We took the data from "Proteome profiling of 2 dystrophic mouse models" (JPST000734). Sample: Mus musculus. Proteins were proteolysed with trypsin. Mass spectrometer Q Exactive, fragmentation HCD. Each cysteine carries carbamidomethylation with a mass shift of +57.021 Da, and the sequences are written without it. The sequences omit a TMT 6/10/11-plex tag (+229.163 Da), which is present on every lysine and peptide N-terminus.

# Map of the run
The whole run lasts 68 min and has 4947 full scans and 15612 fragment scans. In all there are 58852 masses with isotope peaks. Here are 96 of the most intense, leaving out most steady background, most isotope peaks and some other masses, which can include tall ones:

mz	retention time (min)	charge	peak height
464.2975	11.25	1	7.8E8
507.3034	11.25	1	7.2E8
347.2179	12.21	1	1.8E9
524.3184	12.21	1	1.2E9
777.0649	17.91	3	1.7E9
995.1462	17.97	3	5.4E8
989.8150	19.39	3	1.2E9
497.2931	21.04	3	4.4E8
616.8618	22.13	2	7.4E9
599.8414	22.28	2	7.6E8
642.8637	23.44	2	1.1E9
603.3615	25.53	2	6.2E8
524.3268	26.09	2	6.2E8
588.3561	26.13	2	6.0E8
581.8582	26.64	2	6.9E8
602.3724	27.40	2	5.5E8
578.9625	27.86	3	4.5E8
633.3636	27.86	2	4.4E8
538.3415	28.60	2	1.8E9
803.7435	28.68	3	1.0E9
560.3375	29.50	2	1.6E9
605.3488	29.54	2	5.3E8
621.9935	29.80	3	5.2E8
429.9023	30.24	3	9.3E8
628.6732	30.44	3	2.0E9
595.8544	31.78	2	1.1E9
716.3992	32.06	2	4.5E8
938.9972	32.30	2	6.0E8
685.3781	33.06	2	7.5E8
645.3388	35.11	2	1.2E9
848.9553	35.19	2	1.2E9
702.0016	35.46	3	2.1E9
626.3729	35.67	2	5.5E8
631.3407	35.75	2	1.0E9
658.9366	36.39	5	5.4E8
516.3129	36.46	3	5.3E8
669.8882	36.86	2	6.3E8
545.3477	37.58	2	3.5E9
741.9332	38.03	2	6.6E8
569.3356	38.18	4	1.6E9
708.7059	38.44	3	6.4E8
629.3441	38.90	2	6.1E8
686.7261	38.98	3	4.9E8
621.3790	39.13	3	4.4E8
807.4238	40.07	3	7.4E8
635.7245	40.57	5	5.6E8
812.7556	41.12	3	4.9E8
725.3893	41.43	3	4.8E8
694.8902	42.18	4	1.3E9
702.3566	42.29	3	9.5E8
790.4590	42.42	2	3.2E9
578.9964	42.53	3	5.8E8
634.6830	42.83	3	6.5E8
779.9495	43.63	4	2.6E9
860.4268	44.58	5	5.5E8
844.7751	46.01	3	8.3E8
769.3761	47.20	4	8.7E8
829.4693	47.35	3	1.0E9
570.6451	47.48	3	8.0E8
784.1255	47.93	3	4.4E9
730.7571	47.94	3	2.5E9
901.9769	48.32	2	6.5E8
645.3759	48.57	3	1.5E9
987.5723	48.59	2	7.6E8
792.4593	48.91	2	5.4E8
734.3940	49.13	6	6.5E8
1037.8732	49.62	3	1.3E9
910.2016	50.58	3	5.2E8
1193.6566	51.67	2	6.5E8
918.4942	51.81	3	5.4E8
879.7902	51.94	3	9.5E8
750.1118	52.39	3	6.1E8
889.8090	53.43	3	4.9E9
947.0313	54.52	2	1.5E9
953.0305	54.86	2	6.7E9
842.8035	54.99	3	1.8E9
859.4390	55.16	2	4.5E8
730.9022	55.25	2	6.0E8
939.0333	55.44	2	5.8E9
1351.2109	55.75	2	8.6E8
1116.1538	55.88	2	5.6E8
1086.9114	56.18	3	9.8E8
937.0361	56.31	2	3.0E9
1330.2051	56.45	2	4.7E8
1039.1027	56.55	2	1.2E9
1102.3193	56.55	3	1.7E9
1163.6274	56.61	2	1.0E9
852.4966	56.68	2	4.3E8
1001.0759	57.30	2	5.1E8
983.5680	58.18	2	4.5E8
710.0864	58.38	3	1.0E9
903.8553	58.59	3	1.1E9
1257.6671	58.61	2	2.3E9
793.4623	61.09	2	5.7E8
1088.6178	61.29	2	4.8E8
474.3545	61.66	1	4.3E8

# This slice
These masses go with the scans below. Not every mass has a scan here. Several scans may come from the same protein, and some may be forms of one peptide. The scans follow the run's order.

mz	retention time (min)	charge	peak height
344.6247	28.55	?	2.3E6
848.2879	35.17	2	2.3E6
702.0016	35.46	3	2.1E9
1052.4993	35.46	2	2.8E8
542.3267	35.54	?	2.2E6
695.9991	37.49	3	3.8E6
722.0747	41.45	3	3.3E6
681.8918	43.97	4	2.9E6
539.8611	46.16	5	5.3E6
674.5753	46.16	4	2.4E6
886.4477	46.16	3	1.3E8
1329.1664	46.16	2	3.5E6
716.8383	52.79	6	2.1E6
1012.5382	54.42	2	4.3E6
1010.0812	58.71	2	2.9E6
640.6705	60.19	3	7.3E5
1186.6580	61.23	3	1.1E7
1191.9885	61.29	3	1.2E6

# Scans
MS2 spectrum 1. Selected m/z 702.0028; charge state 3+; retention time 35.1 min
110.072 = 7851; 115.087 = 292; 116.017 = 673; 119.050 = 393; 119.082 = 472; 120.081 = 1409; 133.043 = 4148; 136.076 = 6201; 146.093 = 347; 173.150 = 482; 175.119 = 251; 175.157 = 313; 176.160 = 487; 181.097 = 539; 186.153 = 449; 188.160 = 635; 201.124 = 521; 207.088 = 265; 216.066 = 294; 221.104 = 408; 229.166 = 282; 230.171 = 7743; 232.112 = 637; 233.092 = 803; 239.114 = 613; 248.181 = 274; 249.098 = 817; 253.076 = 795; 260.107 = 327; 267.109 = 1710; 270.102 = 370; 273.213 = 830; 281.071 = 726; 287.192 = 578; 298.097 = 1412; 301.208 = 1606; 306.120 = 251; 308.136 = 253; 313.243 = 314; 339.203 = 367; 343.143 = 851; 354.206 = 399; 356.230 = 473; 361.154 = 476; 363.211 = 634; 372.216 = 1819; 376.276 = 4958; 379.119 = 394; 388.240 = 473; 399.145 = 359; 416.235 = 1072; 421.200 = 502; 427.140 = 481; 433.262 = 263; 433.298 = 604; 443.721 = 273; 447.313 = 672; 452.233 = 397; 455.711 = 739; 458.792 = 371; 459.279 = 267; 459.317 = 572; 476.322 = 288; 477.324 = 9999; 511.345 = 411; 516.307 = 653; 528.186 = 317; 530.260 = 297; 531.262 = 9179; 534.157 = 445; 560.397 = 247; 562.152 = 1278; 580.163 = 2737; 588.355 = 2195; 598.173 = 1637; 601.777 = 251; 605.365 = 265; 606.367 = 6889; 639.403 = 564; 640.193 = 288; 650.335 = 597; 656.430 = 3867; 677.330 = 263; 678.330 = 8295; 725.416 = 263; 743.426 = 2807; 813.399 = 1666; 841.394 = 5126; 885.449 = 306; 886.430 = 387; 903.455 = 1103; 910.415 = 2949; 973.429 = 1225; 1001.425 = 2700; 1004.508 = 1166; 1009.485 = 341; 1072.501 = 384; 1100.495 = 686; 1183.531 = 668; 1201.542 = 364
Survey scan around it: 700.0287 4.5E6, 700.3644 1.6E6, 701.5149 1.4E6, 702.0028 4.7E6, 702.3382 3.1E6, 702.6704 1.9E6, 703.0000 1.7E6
Candidate peptides:
#1 GEDFYCVTCHETK (almost certain, 99%)
Matched peaks: 376.276 (y1); 477.324 (y2); 606.367 (y3); 743.426 (y4); 372.216 (y4++); 903.455 (y5); 452.233 (y5++); 1004.508 (y6); 287.192 (b1); 416.235 (b2); 531.262 (b3); 678.330 (b4); 841.394 (b5); 1001.425 (b6); 1100.495 (b7); 1201.542 (b8); 459.317 (y2-H2O); 588.355 (y3-H2O); 725.416 (y4-H2O); 363.211 (y4-H2O++); 885.449 (y5-H2O); 886.430 (y5-NH3); 443.721 (y5-NH3++); 1183.531 (b8-H2O); 388.240 (a2); 650.335 (a4); 813.399 (a5); 973.429 (a6); 1072.501 (a7); 201.124 (VT internal); 232.112 (CV-CO internal); 239.114 (HE-CO internal); 249.098 (HE-H2O internal); 260.107 (CV internal); 267.109 (HE internal); 270.102 (CH-CO internal); 298.097 (CH internal); 343.143 (CVT-H2O internal); 361.154 (CVT internal); 399.145 (TCH internal); 427.140 (CHE internal); 528.186 (TCHE internal); 110.072 (imm(H)); 120.081 (imm(F)); 133.043 (imm(C(cam))); 136.076 (imm(Y)); 230.171 (tag ion)

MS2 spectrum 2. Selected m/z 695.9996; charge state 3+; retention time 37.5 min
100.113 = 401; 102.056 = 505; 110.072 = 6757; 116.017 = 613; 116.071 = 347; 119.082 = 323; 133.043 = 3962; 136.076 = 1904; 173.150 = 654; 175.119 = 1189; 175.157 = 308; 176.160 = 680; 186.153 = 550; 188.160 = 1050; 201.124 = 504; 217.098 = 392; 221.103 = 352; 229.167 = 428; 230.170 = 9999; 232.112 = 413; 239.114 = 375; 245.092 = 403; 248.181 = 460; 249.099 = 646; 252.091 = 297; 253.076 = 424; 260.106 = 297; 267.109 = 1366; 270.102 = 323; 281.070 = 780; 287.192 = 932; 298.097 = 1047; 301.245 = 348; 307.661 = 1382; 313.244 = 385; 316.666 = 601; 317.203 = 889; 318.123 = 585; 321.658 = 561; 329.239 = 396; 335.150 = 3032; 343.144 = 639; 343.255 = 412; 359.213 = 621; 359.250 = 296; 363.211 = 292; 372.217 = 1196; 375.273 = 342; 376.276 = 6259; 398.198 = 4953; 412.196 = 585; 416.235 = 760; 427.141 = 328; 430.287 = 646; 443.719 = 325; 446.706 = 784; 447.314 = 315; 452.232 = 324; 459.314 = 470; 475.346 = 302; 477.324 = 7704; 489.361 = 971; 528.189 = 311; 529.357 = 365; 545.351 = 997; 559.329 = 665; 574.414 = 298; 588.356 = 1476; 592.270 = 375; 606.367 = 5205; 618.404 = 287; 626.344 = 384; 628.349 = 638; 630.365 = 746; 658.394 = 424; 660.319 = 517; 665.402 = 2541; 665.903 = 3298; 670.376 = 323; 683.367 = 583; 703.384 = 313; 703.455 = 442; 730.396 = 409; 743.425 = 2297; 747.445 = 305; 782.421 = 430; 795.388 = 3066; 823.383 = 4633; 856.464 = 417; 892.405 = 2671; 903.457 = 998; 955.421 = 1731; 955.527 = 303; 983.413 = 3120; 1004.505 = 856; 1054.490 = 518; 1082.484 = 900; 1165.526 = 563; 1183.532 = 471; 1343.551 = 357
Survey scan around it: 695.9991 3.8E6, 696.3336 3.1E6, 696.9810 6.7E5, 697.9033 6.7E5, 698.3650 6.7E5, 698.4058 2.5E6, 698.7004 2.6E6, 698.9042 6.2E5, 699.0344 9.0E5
Against scan 1, the neutral mass is about 18.01 Da lighter. The peaks in common include scan 1's y1, y2, y3, y4, y4++, y5, y5++ and y6. Shifted by that mass: scan 1's b4 to 660.319, b5 to 823.383, b6 to 983.413, b7 to 1082.484, b8 to 1183.532.
Candidate peptides:
#1 GED(-h2o)FYCVTCHETK (highly likely, 85%)
Matched peaks: 376.276 (y1); 477.324 (y2); 606.367 (y3); 743.425 (y4); 372.217 (y4++); 903.457 (y5); 452.232 (y5++); 1004.505 (y6); 287.192 (b1); 416.235 (b2); 660.319 (b4); 823.383 (b5); 983.413 (b6); 1082.484 (b7); 1183.532 (b8); 1343.551 (b9); 359.250 (y1-NH3); 459.314 (y2-H2O); 588.356 (y3-H2O); 363.211 (y4-H2O++); 443.719 (y5-NH3++); 1165.526 (b8-H2O); 795.388 (a5); 955.421 (a6); 1054.490 (a7); 201.124 (VT internal); 217.098 (D(-h2o)F-CO internal); 232.112 (CV-CO internal); 239.114 (HE-CO internal); 245.092 (D(-h2o)F internal); 249.099 (HE-H2O internal); 260.106 (CV internal); 267.109 (HE internal); 270.102 (CH-CO internal); 298.097 (CH internal); 427.141 (CHE internal); 528.189 (TCHE internal); 102.056 (imm(E)); 110.072 (imm(H)); 133.043 (imm(C(cam))); 136.076 (imm(Y)); 230.170 (tag ion)

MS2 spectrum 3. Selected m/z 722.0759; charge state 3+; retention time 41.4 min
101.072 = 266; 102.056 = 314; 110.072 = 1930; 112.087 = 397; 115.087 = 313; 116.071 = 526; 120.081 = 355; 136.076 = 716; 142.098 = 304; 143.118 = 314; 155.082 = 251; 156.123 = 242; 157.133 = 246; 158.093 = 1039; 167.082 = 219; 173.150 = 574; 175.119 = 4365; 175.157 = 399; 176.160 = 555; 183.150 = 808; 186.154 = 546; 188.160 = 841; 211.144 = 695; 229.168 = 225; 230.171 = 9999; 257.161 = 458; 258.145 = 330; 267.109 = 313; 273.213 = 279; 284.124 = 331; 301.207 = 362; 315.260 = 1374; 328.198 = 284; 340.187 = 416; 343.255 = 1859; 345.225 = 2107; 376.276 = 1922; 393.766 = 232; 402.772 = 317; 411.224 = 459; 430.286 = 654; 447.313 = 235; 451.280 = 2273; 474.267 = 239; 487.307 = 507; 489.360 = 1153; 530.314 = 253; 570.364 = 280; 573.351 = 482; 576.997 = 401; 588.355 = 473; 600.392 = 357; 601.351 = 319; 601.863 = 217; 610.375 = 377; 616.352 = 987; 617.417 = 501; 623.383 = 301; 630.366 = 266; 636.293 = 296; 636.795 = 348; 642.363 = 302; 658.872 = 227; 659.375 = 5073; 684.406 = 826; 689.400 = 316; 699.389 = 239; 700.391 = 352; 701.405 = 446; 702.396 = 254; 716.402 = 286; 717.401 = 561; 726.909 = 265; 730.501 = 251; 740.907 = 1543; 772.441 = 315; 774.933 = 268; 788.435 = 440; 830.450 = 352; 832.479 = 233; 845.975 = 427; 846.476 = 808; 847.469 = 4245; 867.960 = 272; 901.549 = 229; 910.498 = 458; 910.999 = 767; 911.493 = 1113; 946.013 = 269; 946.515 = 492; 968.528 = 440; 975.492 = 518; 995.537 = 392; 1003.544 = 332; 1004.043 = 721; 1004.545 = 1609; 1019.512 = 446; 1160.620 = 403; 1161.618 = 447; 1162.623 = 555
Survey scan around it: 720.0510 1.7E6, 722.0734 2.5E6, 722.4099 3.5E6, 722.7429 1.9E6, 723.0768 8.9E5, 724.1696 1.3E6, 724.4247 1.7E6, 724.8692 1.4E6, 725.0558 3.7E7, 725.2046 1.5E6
Candidate peptides:
#1 LSGETAKGDYPLEAVR (almost certain, 99%)
Matched peaks: 175.119 (y1); 345.225 (y3); 474.267 (y4); 684.406 (y6); 847.469 (y7); 1019.512 (y9); 774.933 (y12++); 867.960 (y14++); 343.255 (b1); 430.286 (b2); 487.307 (b3); 616.352 (b4); 717.401 (b5); 788.435 (b6); 573.351 (b7++); 601.863 (b8++); 659.375 (b9++); 740.907 (b10++); 845.975 (b12++); 910.498 (b13++); 946.013 (b14++); 158.093 (y1-NH3); 257.161 (y2-NH3); 328.198 (y3-NH3); 830.450 (y7-NH3); 699.389 (b5-H2O); 315.260 (a1); 588.355 (a4); 689.400 (a5); 716.402 (parent-NH3+++); 183.150 (PL-CO internal); 211.144 (PL internal); 340.187 (PLE internal); 411.224 (PLEA internal); 530.314 (KGD internal); 601.351 (AKGD internal); 102.056 (imm(E)); 112.087 (imm(R-NH3)); 136.076 (imm(Y)); 230.171 (tag ion); 846.476 (b12++ isotope); 910.999 (b13++ isotope); 911.493 (b13++ 2nd isotope); 946.515 (b14++ isotope)

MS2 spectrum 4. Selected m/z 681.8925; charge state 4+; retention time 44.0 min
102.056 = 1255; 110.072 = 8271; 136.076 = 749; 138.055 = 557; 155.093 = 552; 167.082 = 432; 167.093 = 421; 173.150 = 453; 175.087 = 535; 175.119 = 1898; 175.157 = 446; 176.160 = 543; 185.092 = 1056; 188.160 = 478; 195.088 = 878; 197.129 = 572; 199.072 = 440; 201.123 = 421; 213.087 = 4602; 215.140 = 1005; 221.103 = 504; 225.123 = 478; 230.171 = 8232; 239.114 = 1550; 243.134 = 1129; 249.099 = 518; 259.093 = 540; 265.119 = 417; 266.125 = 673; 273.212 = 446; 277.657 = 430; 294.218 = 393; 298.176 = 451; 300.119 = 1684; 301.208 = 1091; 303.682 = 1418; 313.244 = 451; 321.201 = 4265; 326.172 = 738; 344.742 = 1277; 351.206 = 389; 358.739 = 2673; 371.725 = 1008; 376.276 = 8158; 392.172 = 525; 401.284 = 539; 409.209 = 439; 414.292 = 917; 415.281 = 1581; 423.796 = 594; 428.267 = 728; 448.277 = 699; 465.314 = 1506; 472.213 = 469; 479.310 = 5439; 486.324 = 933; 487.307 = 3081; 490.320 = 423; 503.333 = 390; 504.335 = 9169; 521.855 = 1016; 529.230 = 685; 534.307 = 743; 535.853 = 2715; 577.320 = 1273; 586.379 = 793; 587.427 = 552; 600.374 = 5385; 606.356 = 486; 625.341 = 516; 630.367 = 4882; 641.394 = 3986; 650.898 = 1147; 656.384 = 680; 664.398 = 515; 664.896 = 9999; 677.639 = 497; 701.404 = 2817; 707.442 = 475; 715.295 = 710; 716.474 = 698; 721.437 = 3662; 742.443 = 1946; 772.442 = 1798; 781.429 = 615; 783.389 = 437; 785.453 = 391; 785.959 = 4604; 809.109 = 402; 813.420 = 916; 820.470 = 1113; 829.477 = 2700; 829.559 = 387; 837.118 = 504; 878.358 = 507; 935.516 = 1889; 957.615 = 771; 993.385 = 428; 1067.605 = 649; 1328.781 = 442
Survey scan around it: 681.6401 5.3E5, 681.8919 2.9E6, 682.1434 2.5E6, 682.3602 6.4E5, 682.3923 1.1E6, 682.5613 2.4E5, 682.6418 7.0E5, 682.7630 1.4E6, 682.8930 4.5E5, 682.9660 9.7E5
Candidate peptides:
#1 KELQLEELESPDITHQK (almost certain, 99%)
Matched peaks: 376.276 (y1); 504.335 (y2); 641.394 (y3); 321.201 (y3++); 742.443 (y4); 371.725 (y4++); 428.267 (y5++); 1067.605 (y7); 534.307 (y7++); 587.427 (b1); 294.218 (b1++); 716.474 (b2); 358.739 (b2++); 829.559 (b3); 415.281 (b3++); 957.615 (b4); 479.310 (b4++); 535.853 (b5++); 600.374 (b6++); 1328.781 (b7); 664.896 (b7++); 721.437 (b8++); 785.959 (b9++); 829.477 (b10++); 935.516 (b12++); 486.324 (y2-H2O); 487.307 (y2-NH3); 656.384 (b7-NH3++); 820.470 (b10-H2O++); 677.639 (parent-NH3++++); 167.082 (SP-H2O internal); 185.092 (SP internal); 197.129 (IT-H2O internal); 213.087 (PD internal); 215.140 (IT internal); 221.103 (TH-H2O internal); 225.123 (EL-H2O internal); 239.114 (TH internal); 243.134 (EL internal); 259.093 (EE internal); 266.125 (HQ internal); 300.119 (SPD internal); 326.172 (PDI internal); 102.056 (imm(E)); 110.072 (imm(H)); 230.171 (tag ion)

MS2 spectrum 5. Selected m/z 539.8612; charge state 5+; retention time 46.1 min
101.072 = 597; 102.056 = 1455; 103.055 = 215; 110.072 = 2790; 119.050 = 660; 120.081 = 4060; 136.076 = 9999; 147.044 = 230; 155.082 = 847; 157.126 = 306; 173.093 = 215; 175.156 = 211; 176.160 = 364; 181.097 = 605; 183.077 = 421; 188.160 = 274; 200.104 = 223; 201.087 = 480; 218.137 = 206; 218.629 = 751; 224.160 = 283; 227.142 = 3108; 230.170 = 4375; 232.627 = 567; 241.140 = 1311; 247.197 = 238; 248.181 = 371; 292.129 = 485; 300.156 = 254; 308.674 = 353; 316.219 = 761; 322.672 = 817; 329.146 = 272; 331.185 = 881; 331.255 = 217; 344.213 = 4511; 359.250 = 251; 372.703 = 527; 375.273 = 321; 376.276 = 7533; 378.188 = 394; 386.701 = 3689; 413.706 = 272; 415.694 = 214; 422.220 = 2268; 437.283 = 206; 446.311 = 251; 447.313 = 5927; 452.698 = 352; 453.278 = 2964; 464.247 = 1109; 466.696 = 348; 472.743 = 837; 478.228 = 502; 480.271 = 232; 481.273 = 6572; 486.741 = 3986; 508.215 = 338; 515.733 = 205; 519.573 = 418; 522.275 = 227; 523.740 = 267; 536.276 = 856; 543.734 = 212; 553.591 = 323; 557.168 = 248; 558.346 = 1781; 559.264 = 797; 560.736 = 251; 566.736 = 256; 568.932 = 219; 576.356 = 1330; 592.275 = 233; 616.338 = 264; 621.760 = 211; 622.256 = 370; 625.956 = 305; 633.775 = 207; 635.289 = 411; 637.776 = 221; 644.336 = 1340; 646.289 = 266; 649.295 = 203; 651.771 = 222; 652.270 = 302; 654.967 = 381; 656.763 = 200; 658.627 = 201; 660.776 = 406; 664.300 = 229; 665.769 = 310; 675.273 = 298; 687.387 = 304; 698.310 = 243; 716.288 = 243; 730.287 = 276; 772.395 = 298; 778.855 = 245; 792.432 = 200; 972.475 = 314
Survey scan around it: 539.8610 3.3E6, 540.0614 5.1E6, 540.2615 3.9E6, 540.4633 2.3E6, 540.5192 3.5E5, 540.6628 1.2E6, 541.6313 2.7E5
Candidate peptides:
#1 NHYQAEVFSVNFAESEEAK with a calcium ion in place of two protons (+37.947 Da) (unlocalised) (highly likely, 90%)
Matched peaks: 376.276 (y1); 447.313 (y2); 224.160 (y2++); 576.356 (y3); 415.694 (y5++); 515.733 (y7++); 646.289 (y9++); 344.213 (b1); 481.273 (b2); 241.140 (b2++); 644.336 (b3); 322.672 (b3++); 772.395 (b4); 386.701 (b4++); 422.220 (b5++); 972.475 (b6); 486.741 (b6++); 536.276 (b7++); 359.250 (y1-NH3); 558.346 (y3-H2O); 637.776 (y9-NH3++); 464.247 (b2-NH3); 232.627 (b2-NH3++); 378.188 (b4-NH3++); 413.706 (b5-NH3++); 478.228 (b6-NH3++); 316.219 (a1); 453.278 (a2); 616.338 (a3); 173.093 (AE-CO internal); 183.077 (AE-H2O internal); 200.104 (QA internal); 201.087 (AE internal); 292.129 (YQ internal); 300.156 (AEV internal); 329.146 (QAE internal); 101.072 (imm(Q)); 102.056 (imm(E)); 110.072 (imm(H)); 120.081 (imm(F)); 136.076 (imm(Y)); 230.170 (tag ion)

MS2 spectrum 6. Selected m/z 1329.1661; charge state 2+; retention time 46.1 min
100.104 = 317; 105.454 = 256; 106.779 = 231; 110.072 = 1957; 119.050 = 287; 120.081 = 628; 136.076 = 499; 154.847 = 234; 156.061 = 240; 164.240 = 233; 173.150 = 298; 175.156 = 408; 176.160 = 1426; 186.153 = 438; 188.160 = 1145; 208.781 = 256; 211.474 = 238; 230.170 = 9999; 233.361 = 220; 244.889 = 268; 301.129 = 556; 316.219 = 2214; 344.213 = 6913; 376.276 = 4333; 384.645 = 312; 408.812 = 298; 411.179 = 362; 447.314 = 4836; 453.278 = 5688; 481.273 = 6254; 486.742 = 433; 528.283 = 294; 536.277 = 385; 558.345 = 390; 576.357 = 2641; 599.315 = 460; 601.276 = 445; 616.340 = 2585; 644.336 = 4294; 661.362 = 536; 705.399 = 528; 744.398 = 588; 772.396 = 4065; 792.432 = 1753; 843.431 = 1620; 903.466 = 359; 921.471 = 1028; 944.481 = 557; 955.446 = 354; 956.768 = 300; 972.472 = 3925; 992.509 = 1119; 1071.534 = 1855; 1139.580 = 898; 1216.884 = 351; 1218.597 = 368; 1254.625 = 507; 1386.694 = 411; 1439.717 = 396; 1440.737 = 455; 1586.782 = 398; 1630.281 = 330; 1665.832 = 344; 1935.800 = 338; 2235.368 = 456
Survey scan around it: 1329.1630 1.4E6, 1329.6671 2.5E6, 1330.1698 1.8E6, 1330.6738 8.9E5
Compared with scan 5, the neutral mass is about 37.95 Da lighter. The peaks in common include scan 5's b1, b2, b3, b4, b6, y1, y2 and y3.
Candidate peptides:
#1 NHYQAEVFSVNFAESEEAK (almost certain, 99%)
Matched peaks: 376.276 (y1); 447.314 (y2); 576.357 (y3); 705.399 (y4); 792.432 (y5); 921.471 (y6); 992.509 (y7); 1139.580 (y8); 1439.717 (y11); 1586.782 (y12); 344.213 (b1); 481.273 (b2); 644.336 (b3); 772.396 (b4); 843.431 (b5); 972.472 (b6); 1071.534 (b7); 1665.832 (b12); 558.345 (y3-H2O); 903.466 (y6-H2O); 955.446 (b6-NH3); 1386.694 (b10-H2O); 316.219 (a1); 453.278 (a2); 616.340 (a3); 744.398 (a4); 944.481 (a6); 301.129 (HY internal); 110.072 (imm(H)); 120.081 (imm(F)); 136.076 (imm(Y)); 230.170 (tag ion)

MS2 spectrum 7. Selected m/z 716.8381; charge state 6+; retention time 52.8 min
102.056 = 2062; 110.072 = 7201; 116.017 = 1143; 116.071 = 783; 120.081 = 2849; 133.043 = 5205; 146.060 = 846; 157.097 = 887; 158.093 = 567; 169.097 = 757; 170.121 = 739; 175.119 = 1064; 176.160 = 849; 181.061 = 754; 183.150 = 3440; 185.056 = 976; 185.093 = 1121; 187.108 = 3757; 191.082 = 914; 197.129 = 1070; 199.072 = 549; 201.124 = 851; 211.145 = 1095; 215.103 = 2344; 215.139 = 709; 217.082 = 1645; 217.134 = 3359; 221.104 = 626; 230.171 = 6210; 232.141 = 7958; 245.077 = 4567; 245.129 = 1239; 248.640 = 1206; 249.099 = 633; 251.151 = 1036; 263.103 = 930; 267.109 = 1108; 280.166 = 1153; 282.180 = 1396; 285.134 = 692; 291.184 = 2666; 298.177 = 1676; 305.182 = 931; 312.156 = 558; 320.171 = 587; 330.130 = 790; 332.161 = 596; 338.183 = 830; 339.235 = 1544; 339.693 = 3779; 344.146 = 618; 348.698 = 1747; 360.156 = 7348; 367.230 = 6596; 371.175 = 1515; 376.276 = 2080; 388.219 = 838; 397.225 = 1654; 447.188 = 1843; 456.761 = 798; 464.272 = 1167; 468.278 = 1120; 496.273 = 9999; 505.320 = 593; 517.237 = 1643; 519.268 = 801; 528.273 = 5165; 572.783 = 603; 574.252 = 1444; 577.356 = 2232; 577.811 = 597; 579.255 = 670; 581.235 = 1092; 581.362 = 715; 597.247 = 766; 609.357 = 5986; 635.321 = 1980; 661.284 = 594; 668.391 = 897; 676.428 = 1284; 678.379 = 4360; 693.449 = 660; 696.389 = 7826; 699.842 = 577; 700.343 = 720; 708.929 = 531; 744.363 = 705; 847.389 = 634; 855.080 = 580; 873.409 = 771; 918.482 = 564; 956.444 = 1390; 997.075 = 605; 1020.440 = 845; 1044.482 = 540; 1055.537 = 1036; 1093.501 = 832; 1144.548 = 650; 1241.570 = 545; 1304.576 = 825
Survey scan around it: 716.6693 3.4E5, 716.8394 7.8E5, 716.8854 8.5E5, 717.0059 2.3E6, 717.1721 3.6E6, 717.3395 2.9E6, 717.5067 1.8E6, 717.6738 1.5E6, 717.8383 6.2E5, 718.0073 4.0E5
Candidate peptides:
#1 HEISPFDVDEICPISLHEMQAHIFHM(ox)ENLSM(ox)DGR (about even, 60%)
#2 HEISPFDVDEICPISLHEM(ox)QAHIFHMENLSM(ox)DGR (less likely, 25%)
Matched peaks, taking the likeliest candidate: 175.119 (y1); 232.141 (y2); 581.235 (y5); 367.230 (b1); 496.273 (b2); 248.640 (b2++); 609.357 (b3); 305.182 (b3++); 696.389 (b4); 348.698 (b4++); 397.225 (b5++); 1055.537 (b7); 528.273 (b7++); 577.811 (b8++); 635.321 (b9++); 699.842 (b10++); 158.093 (y1-NH3); 517.237 (y5-CH4SO); 744.363 (y7-CH4SO); 873.409 (y8-CH4SO); 1020.440 (y9-CH4SO); 1304.576 (y11-CH4SO); 678.379 (b4-H2O); 339.693 (b4-H2O++); 388.219 (b5-H2O++); 519.268 (b7-H2O++); 339.235 (a1); 468.278 (a2); 581.362 (a3); 668.391 (a4); 157.097 (SP-CO internal); 183.150 (PI-CO internal); 185.093 (SP internal); 187.108 (DV-CO internal); 201.124 (IS internal); 211.145 (PI internal); 215.103 (DV internal); 217.082 (DE-CO internal); 217.134 (PF-CO internal); 245.077 (DE internal); 245.129 (PF internal); 249.099 (HE-H2O internal); 251.151 (LH internal); 263.103 (FD internal); 267.109 (HE internal); 280.166 (ISP-H2O internal); 285.134 (FH internal); 298.177 (ISP internal); 320.171 (SLH-H2O internal); 330.130 (DVD internal); 332.161 (SPF internal); 338.183 (SLH internal); 344.146 (VDE internal); 360.156 (PFD internal); 371.175 (ICP internal); 447.188 (SPFD internal); 574.252 (PFDVD internal); 102.056 (imm(E)); 110.072 (imm(H)); 120.081 (imm(F)); 133.043 (imm(C(cam))); 230.171 (tag ion); 700.343 (b10++ isotope)

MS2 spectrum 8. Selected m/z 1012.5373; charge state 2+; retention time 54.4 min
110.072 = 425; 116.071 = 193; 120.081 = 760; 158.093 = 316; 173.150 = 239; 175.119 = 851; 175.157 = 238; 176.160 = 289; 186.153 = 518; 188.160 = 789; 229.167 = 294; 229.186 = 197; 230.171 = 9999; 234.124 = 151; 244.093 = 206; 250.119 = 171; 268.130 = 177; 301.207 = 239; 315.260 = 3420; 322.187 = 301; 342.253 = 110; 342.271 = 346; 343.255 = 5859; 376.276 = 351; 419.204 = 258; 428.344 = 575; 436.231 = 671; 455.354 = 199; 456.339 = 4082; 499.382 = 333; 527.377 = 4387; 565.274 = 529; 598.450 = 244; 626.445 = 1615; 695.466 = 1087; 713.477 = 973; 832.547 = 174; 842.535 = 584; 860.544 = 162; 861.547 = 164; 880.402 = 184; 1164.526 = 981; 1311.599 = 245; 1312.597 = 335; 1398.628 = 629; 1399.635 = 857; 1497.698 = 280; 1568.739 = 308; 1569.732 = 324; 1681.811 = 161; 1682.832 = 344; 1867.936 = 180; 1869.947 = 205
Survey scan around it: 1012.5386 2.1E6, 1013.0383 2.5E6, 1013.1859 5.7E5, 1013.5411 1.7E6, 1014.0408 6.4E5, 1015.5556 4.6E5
Candidate peptides:
#1 IIAVSFPSTANEENFR (almost certain, 99%)
Matched peaks: 175.119 (y1); 322.187 (y2); 436.231 (y3); 565.274 (y4); 1164.526 (y10); 1311.599 (y11); 1398.628 (y12); 1497.698 (y13); 1568.739 (y14); 1681.811 (y15); 343.255 (b1); 456.339 (b2); 527.377 (b3); 626.445 (b4); 713.477 (b5); 860.544 (b6); 158.093 (y1-NH3); 419.204 (y3-NH3); 695.466 (b5-H2O); 842.535 (b6-H2O); 315.260 (a1); 428.344 (a2); 499.382 (a3); 598.450 (a4); 832.547 (a6); 244.093 (NE internal); 120.081 (imm(F)); 230.171 (tag ion); 861.547 (b6 isotope); 1312.597 (y11 isotope); 1399.635 (y12 isotope); 1569.732 (y14 isotope)

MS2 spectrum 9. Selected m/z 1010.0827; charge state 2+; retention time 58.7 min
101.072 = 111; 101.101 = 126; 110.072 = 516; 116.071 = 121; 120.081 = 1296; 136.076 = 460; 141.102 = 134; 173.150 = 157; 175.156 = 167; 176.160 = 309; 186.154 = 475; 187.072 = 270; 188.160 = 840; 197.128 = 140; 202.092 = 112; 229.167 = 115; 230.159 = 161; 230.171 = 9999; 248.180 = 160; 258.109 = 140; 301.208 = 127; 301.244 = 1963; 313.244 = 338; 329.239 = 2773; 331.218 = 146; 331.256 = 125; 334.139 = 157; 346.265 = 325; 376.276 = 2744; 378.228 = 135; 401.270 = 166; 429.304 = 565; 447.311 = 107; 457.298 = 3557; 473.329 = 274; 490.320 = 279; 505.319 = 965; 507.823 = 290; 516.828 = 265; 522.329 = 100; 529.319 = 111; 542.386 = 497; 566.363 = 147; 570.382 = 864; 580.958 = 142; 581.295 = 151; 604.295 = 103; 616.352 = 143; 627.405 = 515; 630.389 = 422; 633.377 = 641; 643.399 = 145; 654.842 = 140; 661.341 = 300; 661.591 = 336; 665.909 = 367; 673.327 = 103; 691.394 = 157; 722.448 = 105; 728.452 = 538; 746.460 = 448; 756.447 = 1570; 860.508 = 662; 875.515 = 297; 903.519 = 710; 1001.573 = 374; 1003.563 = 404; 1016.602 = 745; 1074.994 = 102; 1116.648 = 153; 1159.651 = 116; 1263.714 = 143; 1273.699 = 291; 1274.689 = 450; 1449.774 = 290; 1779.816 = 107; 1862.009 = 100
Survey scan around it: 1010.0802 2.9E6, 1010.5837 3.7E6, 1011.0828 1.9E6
Candidate peptides:
#1 VQLGEFLE(me)NLQEK (highly likely, 90%)
Matched peaks: 376.276 (y1); 505.319 (y2); 633.377 (y3); 746.460 (y4); 860.508 (y5); 1003.563 (y6); 1116.648 (y7); 1263.714 (y8); 1449.774 (y10); 329.239 (b1); 457.298 (b2); 570.382 (b3); 627.405 (b4); 756.447 (b5); 903.519 (b6); 1016.602 (b7); 1159.651 (b8); 1273.699 (b9); 616.352 (y3-NH3); 728.452 (y4-H2O); 301.244 (a1); 429.304 (a2); 542.386 (a3); 875.515 (a6); 1001.573 (parent-NH3++); 187.072 (GE internal); 258.109 (E(me)N internal); 334.139 (GEF internal); 101.072 (imm(Q)); 120.081 (imm(F)); 230.171 (tag ion)

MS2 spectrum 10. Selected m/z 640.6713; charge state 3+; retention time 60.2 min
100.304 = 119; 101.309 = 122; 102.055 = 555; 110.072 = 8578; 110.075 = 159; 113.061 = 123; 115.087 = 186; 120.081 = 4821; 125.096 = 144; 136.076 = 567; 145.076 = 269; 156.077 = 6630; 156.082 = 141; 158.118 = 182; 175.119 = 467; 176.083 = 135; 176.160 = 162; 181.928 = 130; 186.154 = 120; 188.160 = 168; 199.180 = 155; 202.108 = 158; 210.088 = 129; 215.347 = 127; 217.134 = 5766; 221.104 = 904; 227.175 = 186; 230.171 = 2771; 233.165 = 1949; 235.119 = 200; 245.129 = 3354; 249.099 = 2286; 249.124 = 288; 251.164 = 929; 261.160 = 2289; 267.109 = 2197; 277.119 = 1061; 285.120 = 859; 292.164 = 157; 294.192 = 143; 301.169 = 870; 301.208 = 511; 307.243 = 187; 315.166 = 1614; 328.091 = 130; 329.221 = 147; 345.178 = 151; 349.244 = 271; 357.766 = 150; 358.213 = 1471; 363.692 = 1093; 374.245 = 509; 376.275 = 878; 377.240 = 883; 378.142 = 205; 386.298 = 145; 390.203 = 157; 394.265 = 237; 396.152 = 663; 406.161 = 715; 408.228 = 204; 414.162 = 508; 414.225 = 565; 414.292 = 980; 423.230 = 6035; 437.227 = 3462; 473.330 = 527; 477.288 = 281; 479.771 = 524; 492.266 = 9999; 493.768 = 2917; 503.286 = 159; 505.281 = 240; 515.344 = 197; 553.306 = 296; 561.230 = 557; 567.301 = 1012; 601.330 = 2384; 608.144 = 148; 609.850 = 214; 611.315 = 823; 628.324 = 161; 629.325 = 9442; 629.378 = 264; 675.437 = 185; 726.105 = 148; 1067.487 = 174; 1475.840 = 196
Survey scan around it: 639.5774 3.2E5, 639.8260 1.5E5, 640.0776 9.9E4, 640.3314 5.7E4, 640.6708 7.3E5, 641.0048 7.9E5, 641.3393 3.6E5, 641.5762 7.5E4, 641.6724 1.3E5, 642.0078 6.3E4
Candidate peptides:
#1 FDHPFLFIIFEEH (almost certain, 99%)
Matched peaks: 156.077 (y1); 285.120 (y2); 414.162 (y3); 561.230 (y4); 377.240 (b1); 492.266 (b2); 629.325 (b3); 315.166 (b3++); 363.692 (b4++); 437.227 (b5++); 493.768 (b6++); 567.301 (b7++); 267.109 (y2-H2O); 396.152 (y3-H2O); 611.315 (b3-H2O); 349.244 (a1); 601.330 (a3); 199.180 (II-CO internal); 217.134 (PF-CO internal); 227.175 (II internal); 233.165 (FL-CO internal); 235.119 (HP internal); 245.129 (PF internal); 249.124 (FE-CO internal); 261.160 (FL internal); 277.119 (FE internal); 358.213 (PFL internal); 374.245 (LFI internal); 390.203 (IFE internal); 406.161 (FEE internal); 408.228 (FLF internal); 503.286 (IIFE internal); 505.281 (PFLF internal); 102.055 (imm(E)); 110.072 (imm(H)); 120.081 (imm(F)); 230.171 (tag ion)

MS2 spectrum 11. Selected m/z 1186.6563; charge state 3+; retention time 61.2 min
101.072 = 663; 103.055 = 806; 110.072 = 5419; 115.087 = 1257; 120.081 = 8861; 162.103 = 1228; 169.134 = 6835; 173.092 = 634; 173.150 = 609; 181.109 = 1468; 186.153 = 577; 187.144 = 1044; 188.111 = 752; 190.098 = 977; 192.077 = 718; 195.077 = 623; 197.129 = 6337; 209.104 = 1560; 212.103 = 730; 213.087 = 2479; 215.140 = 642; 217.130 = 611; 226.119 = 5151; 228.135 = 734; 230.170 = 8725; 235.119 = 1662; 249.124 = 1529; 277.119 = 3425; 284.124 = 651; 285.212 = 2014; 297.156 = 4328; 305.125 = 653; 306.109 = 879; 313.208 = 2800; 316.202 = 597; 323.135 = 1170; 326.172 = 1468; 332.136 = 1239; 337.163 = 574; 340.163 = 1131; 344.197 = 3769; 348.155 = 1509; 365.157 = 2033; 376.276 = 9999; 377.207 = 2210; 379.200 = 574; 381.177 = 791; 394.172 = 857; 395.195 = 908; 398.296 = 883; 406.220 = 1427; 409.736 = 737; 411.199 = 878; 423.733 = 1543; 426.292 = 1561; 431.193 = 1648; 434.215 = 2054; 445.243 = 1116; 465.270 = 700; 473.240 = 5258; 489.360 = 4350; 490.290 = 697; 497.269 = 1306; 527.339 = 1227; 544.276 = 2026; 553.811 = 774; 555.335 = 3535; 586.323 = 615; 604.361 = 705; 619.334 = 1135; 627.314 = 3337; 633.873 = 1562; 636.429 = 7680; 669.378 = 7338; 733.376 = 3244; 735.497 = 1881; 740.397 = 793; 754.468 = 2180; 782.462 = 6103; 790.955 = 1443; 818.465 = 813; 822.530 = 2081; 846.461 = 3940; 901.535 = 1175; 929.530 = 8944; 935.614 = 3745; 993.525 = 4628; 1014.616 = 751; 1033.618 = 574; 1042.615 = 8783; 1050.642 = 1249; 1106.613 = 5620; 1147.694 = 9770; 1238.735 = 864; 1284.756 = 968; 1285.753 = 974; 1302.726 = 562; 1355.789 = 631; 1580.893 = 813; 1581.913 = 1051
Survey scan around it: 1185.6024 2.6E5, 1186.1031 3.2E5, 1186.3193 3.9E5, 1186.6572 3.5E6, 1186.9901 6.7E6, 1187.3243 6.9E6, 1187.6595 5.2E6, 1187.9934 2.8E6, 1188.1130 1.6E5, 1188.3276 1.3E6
Candidate peptides:
#1 M(ox)LENIFLPVFEATINPQAHPDLSVFLK (almost certain, 99%)
Matched peaks: 376.276 (y1); 489.360 (y2); 636.429 (y3); 735.497 (y4); 822.530 (y5); 935.614 (y6); 1050.642 (y7); 1147.694 (y8); 1284.756 (y9); 1355.789 (y10); 1580.893 (y12); 790.955 (y12++); 377.207 (b1); 490.290 (b2); 619.334 (b3); 733.376 (b4); 846.461 (b5); 993.525 (b6); 1106.613 (b7); 1302.726 (b9); 1033.618 (y7-NH3); 633.873 (y9-H2O++); 426.292 (b2-CH4SO); 555.335 (b3-CH4SO); 669.378 (b4-CH4SO); 782.462 (b5-CH4SO); 929.530 (b6-CH4SO); 1042.615 (b7-CH4SO); 1238.735 (b9-CH4SO); 818.465 (a5); 297.156 (PQA internal); 326.172 (PDL internal); 337.163 (QAH internal); 340.163 (NPQ internal); 344.197 (PVF internal); 348.155 (FEA internal); 411.199 (NPQA internal); 434.215 (PQAH internal); 473.240 (PVFE internal); 544.276 (PVFEA internal); 101.072 (imm(Q)); 110.072 (imm(H)); 120.081 (imm(F)); 230.170 (tag ion); 1285.753 (y9 isotope)

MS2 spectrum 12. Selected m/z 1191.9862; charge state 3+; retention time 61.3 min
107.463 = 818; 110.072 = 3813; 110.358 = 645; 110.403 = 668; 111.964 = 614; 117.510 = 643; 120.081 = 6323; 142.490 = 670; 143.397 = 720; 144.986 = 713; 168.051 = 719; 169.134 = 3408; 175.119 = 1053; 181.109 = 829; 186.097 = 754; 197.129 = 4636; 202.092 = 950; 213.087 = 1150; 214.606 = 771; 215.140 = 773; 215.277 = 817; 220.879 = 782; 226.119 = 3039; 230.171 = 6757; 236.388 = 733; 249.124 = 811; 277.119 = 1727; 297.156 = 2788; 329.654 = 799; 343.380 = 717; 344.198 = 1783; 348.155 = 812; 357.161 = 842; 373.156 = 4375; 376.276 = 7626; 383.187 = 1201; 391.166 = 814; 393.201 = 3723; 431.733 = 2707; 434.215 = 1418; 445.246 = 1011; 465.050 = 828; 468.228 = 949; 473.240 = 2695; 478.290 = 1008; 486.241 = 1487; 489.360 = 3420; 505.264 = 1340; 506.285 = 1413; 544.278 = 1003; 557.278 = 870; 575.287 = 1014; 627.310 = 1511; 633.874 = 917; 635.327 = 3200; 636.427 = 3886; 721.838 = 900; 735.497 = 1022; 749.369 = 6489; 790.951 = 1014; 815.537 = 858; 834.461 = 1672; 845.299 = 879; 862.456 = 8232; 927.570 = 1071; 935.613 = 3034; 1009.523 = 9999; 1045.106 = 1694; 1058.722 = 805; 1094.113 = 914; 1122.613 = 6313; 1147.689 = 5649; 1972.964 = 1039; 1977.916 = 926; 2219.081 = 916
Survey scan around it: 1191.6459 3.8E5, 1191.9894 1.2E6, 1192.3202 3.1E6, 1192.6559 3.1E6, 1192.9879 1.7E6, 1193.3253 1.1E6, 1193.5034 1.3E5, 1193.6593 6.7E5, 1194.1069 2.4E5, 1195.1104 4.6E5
Compared with scan 11, this peptide measures about 15.99 Da heavier. The peaks in common include scan 11's y1, y2, y3, y4, y6, y8 and y12++. Shifted by that mass: that scan's b1 to 393.201, b2 to 506.285, b3 to 635.327, b4 to 749.369, b5 to 862.456.
Candidate peptides:
#1 M(diox)LENIFLPVFEATINPQAHPDLSVFLK (highly likely, 90%)
Matched peaks: 376.276 (y1); 489.360 (y2); 636.427 (y3); 735.497 (y4); 935.613 (y6); 1147.689 (y8); 790.951 (y12++); 393.201 (b1); 506.285 (b2); 635.327 (b3); 749.369 (b4); 862.456 (b5); 1009.523 (b6); 1122.613 (b7); 633.874 (y9-H2O++); 478.290 (a2); 834.461 (a5); 169.134 (PV-CO internal); 197.129 (PV internal); 213.087 (PD internal); 215.140 (TI internal); 226.119 (PQ internal); 249.124 (FE-CO internal); 277.119 (FE internal); 297.156 (PQA internal); 344.198 (PVF internal); 348.155 (FEA internal); 434.215 (PQAH internal); 473.240 (PVFE internal); 544.278 (PVFEA internal); 110.072 (imm(H)); 120.081 (imm(F)); 230.171 (tag ion)

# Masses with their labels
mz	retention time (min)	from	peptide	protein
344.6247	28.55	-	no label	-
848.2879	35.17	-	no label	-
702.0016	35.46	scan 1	GEDFYCVTCHETK	Fhl1
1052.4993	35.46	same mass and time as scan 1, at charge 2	GEDFYCVTCHETK	Fhl1
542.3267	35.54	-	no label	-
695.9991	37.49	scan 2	GED(-h2o)FYCVTCHETK	Fhl1
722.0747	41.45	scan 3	LSGETAKGDYPLEAVR	Pkm
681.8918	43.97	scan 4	KELQLEELESPDITHQK	Trak1
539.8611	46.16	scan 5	NHYQAEVFSVNFAESEEAK plus a calcium ion in place of two protons (+37.947 Da), site not determined	Serpina1b (or a close relative)
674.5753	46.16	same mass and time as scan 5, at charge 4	NHYQAEVFSVNFAESEEAK and a calcium ion in place of two protons (+37.947 Da), position not fixed by the fragments	Serpina1b (or a close relative)
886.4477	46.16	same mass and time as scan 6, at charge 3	NHYQAEVFSVNFAESEEAK	Serpina1b (or a close relative)
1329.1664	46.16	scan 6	NHYQAEVFSVNFAESEEAK	Serpina1b (or a close relative)
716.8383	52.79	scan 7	HEISPFDVDEICPISLHEMQAHIFHM(ox)ENLSM(ox)DGR (site uncertain)	Ampd1
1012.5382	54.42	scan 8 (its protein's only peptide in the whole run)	IIAVSFPSTANEENFR	Tns1 (rests on one peptide)
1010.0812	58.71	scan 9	VQLGEFLE(me)NLQEK	Cmya5
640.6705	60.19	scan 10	FDHPFLFIIFEEH	Serpina1b (or a close relative)
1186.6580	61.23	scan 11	M(ox)LENIFLPVFEATINPQAHPDLSVFLK	Ampd1
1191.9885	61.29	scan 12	M(diox)LENIFLPVFEATINPQAHPDLSVFLK	Ampd1

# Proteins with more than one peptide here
- Scans 5, 6 and 10: 2 peptides of Alpha-1-antitrypsin 1-2 (Serpina1b, P22599). These scans cover residues 154-172 and 385-397 of its 413 residues. Each could also come from a close relative.
- Scans 7, 11 and 12: 2 peptides of AMP deaminase 1 (Ampd1, Q3V1D3). These scans cover residues 36-69 and 476-502 of its 745 residues.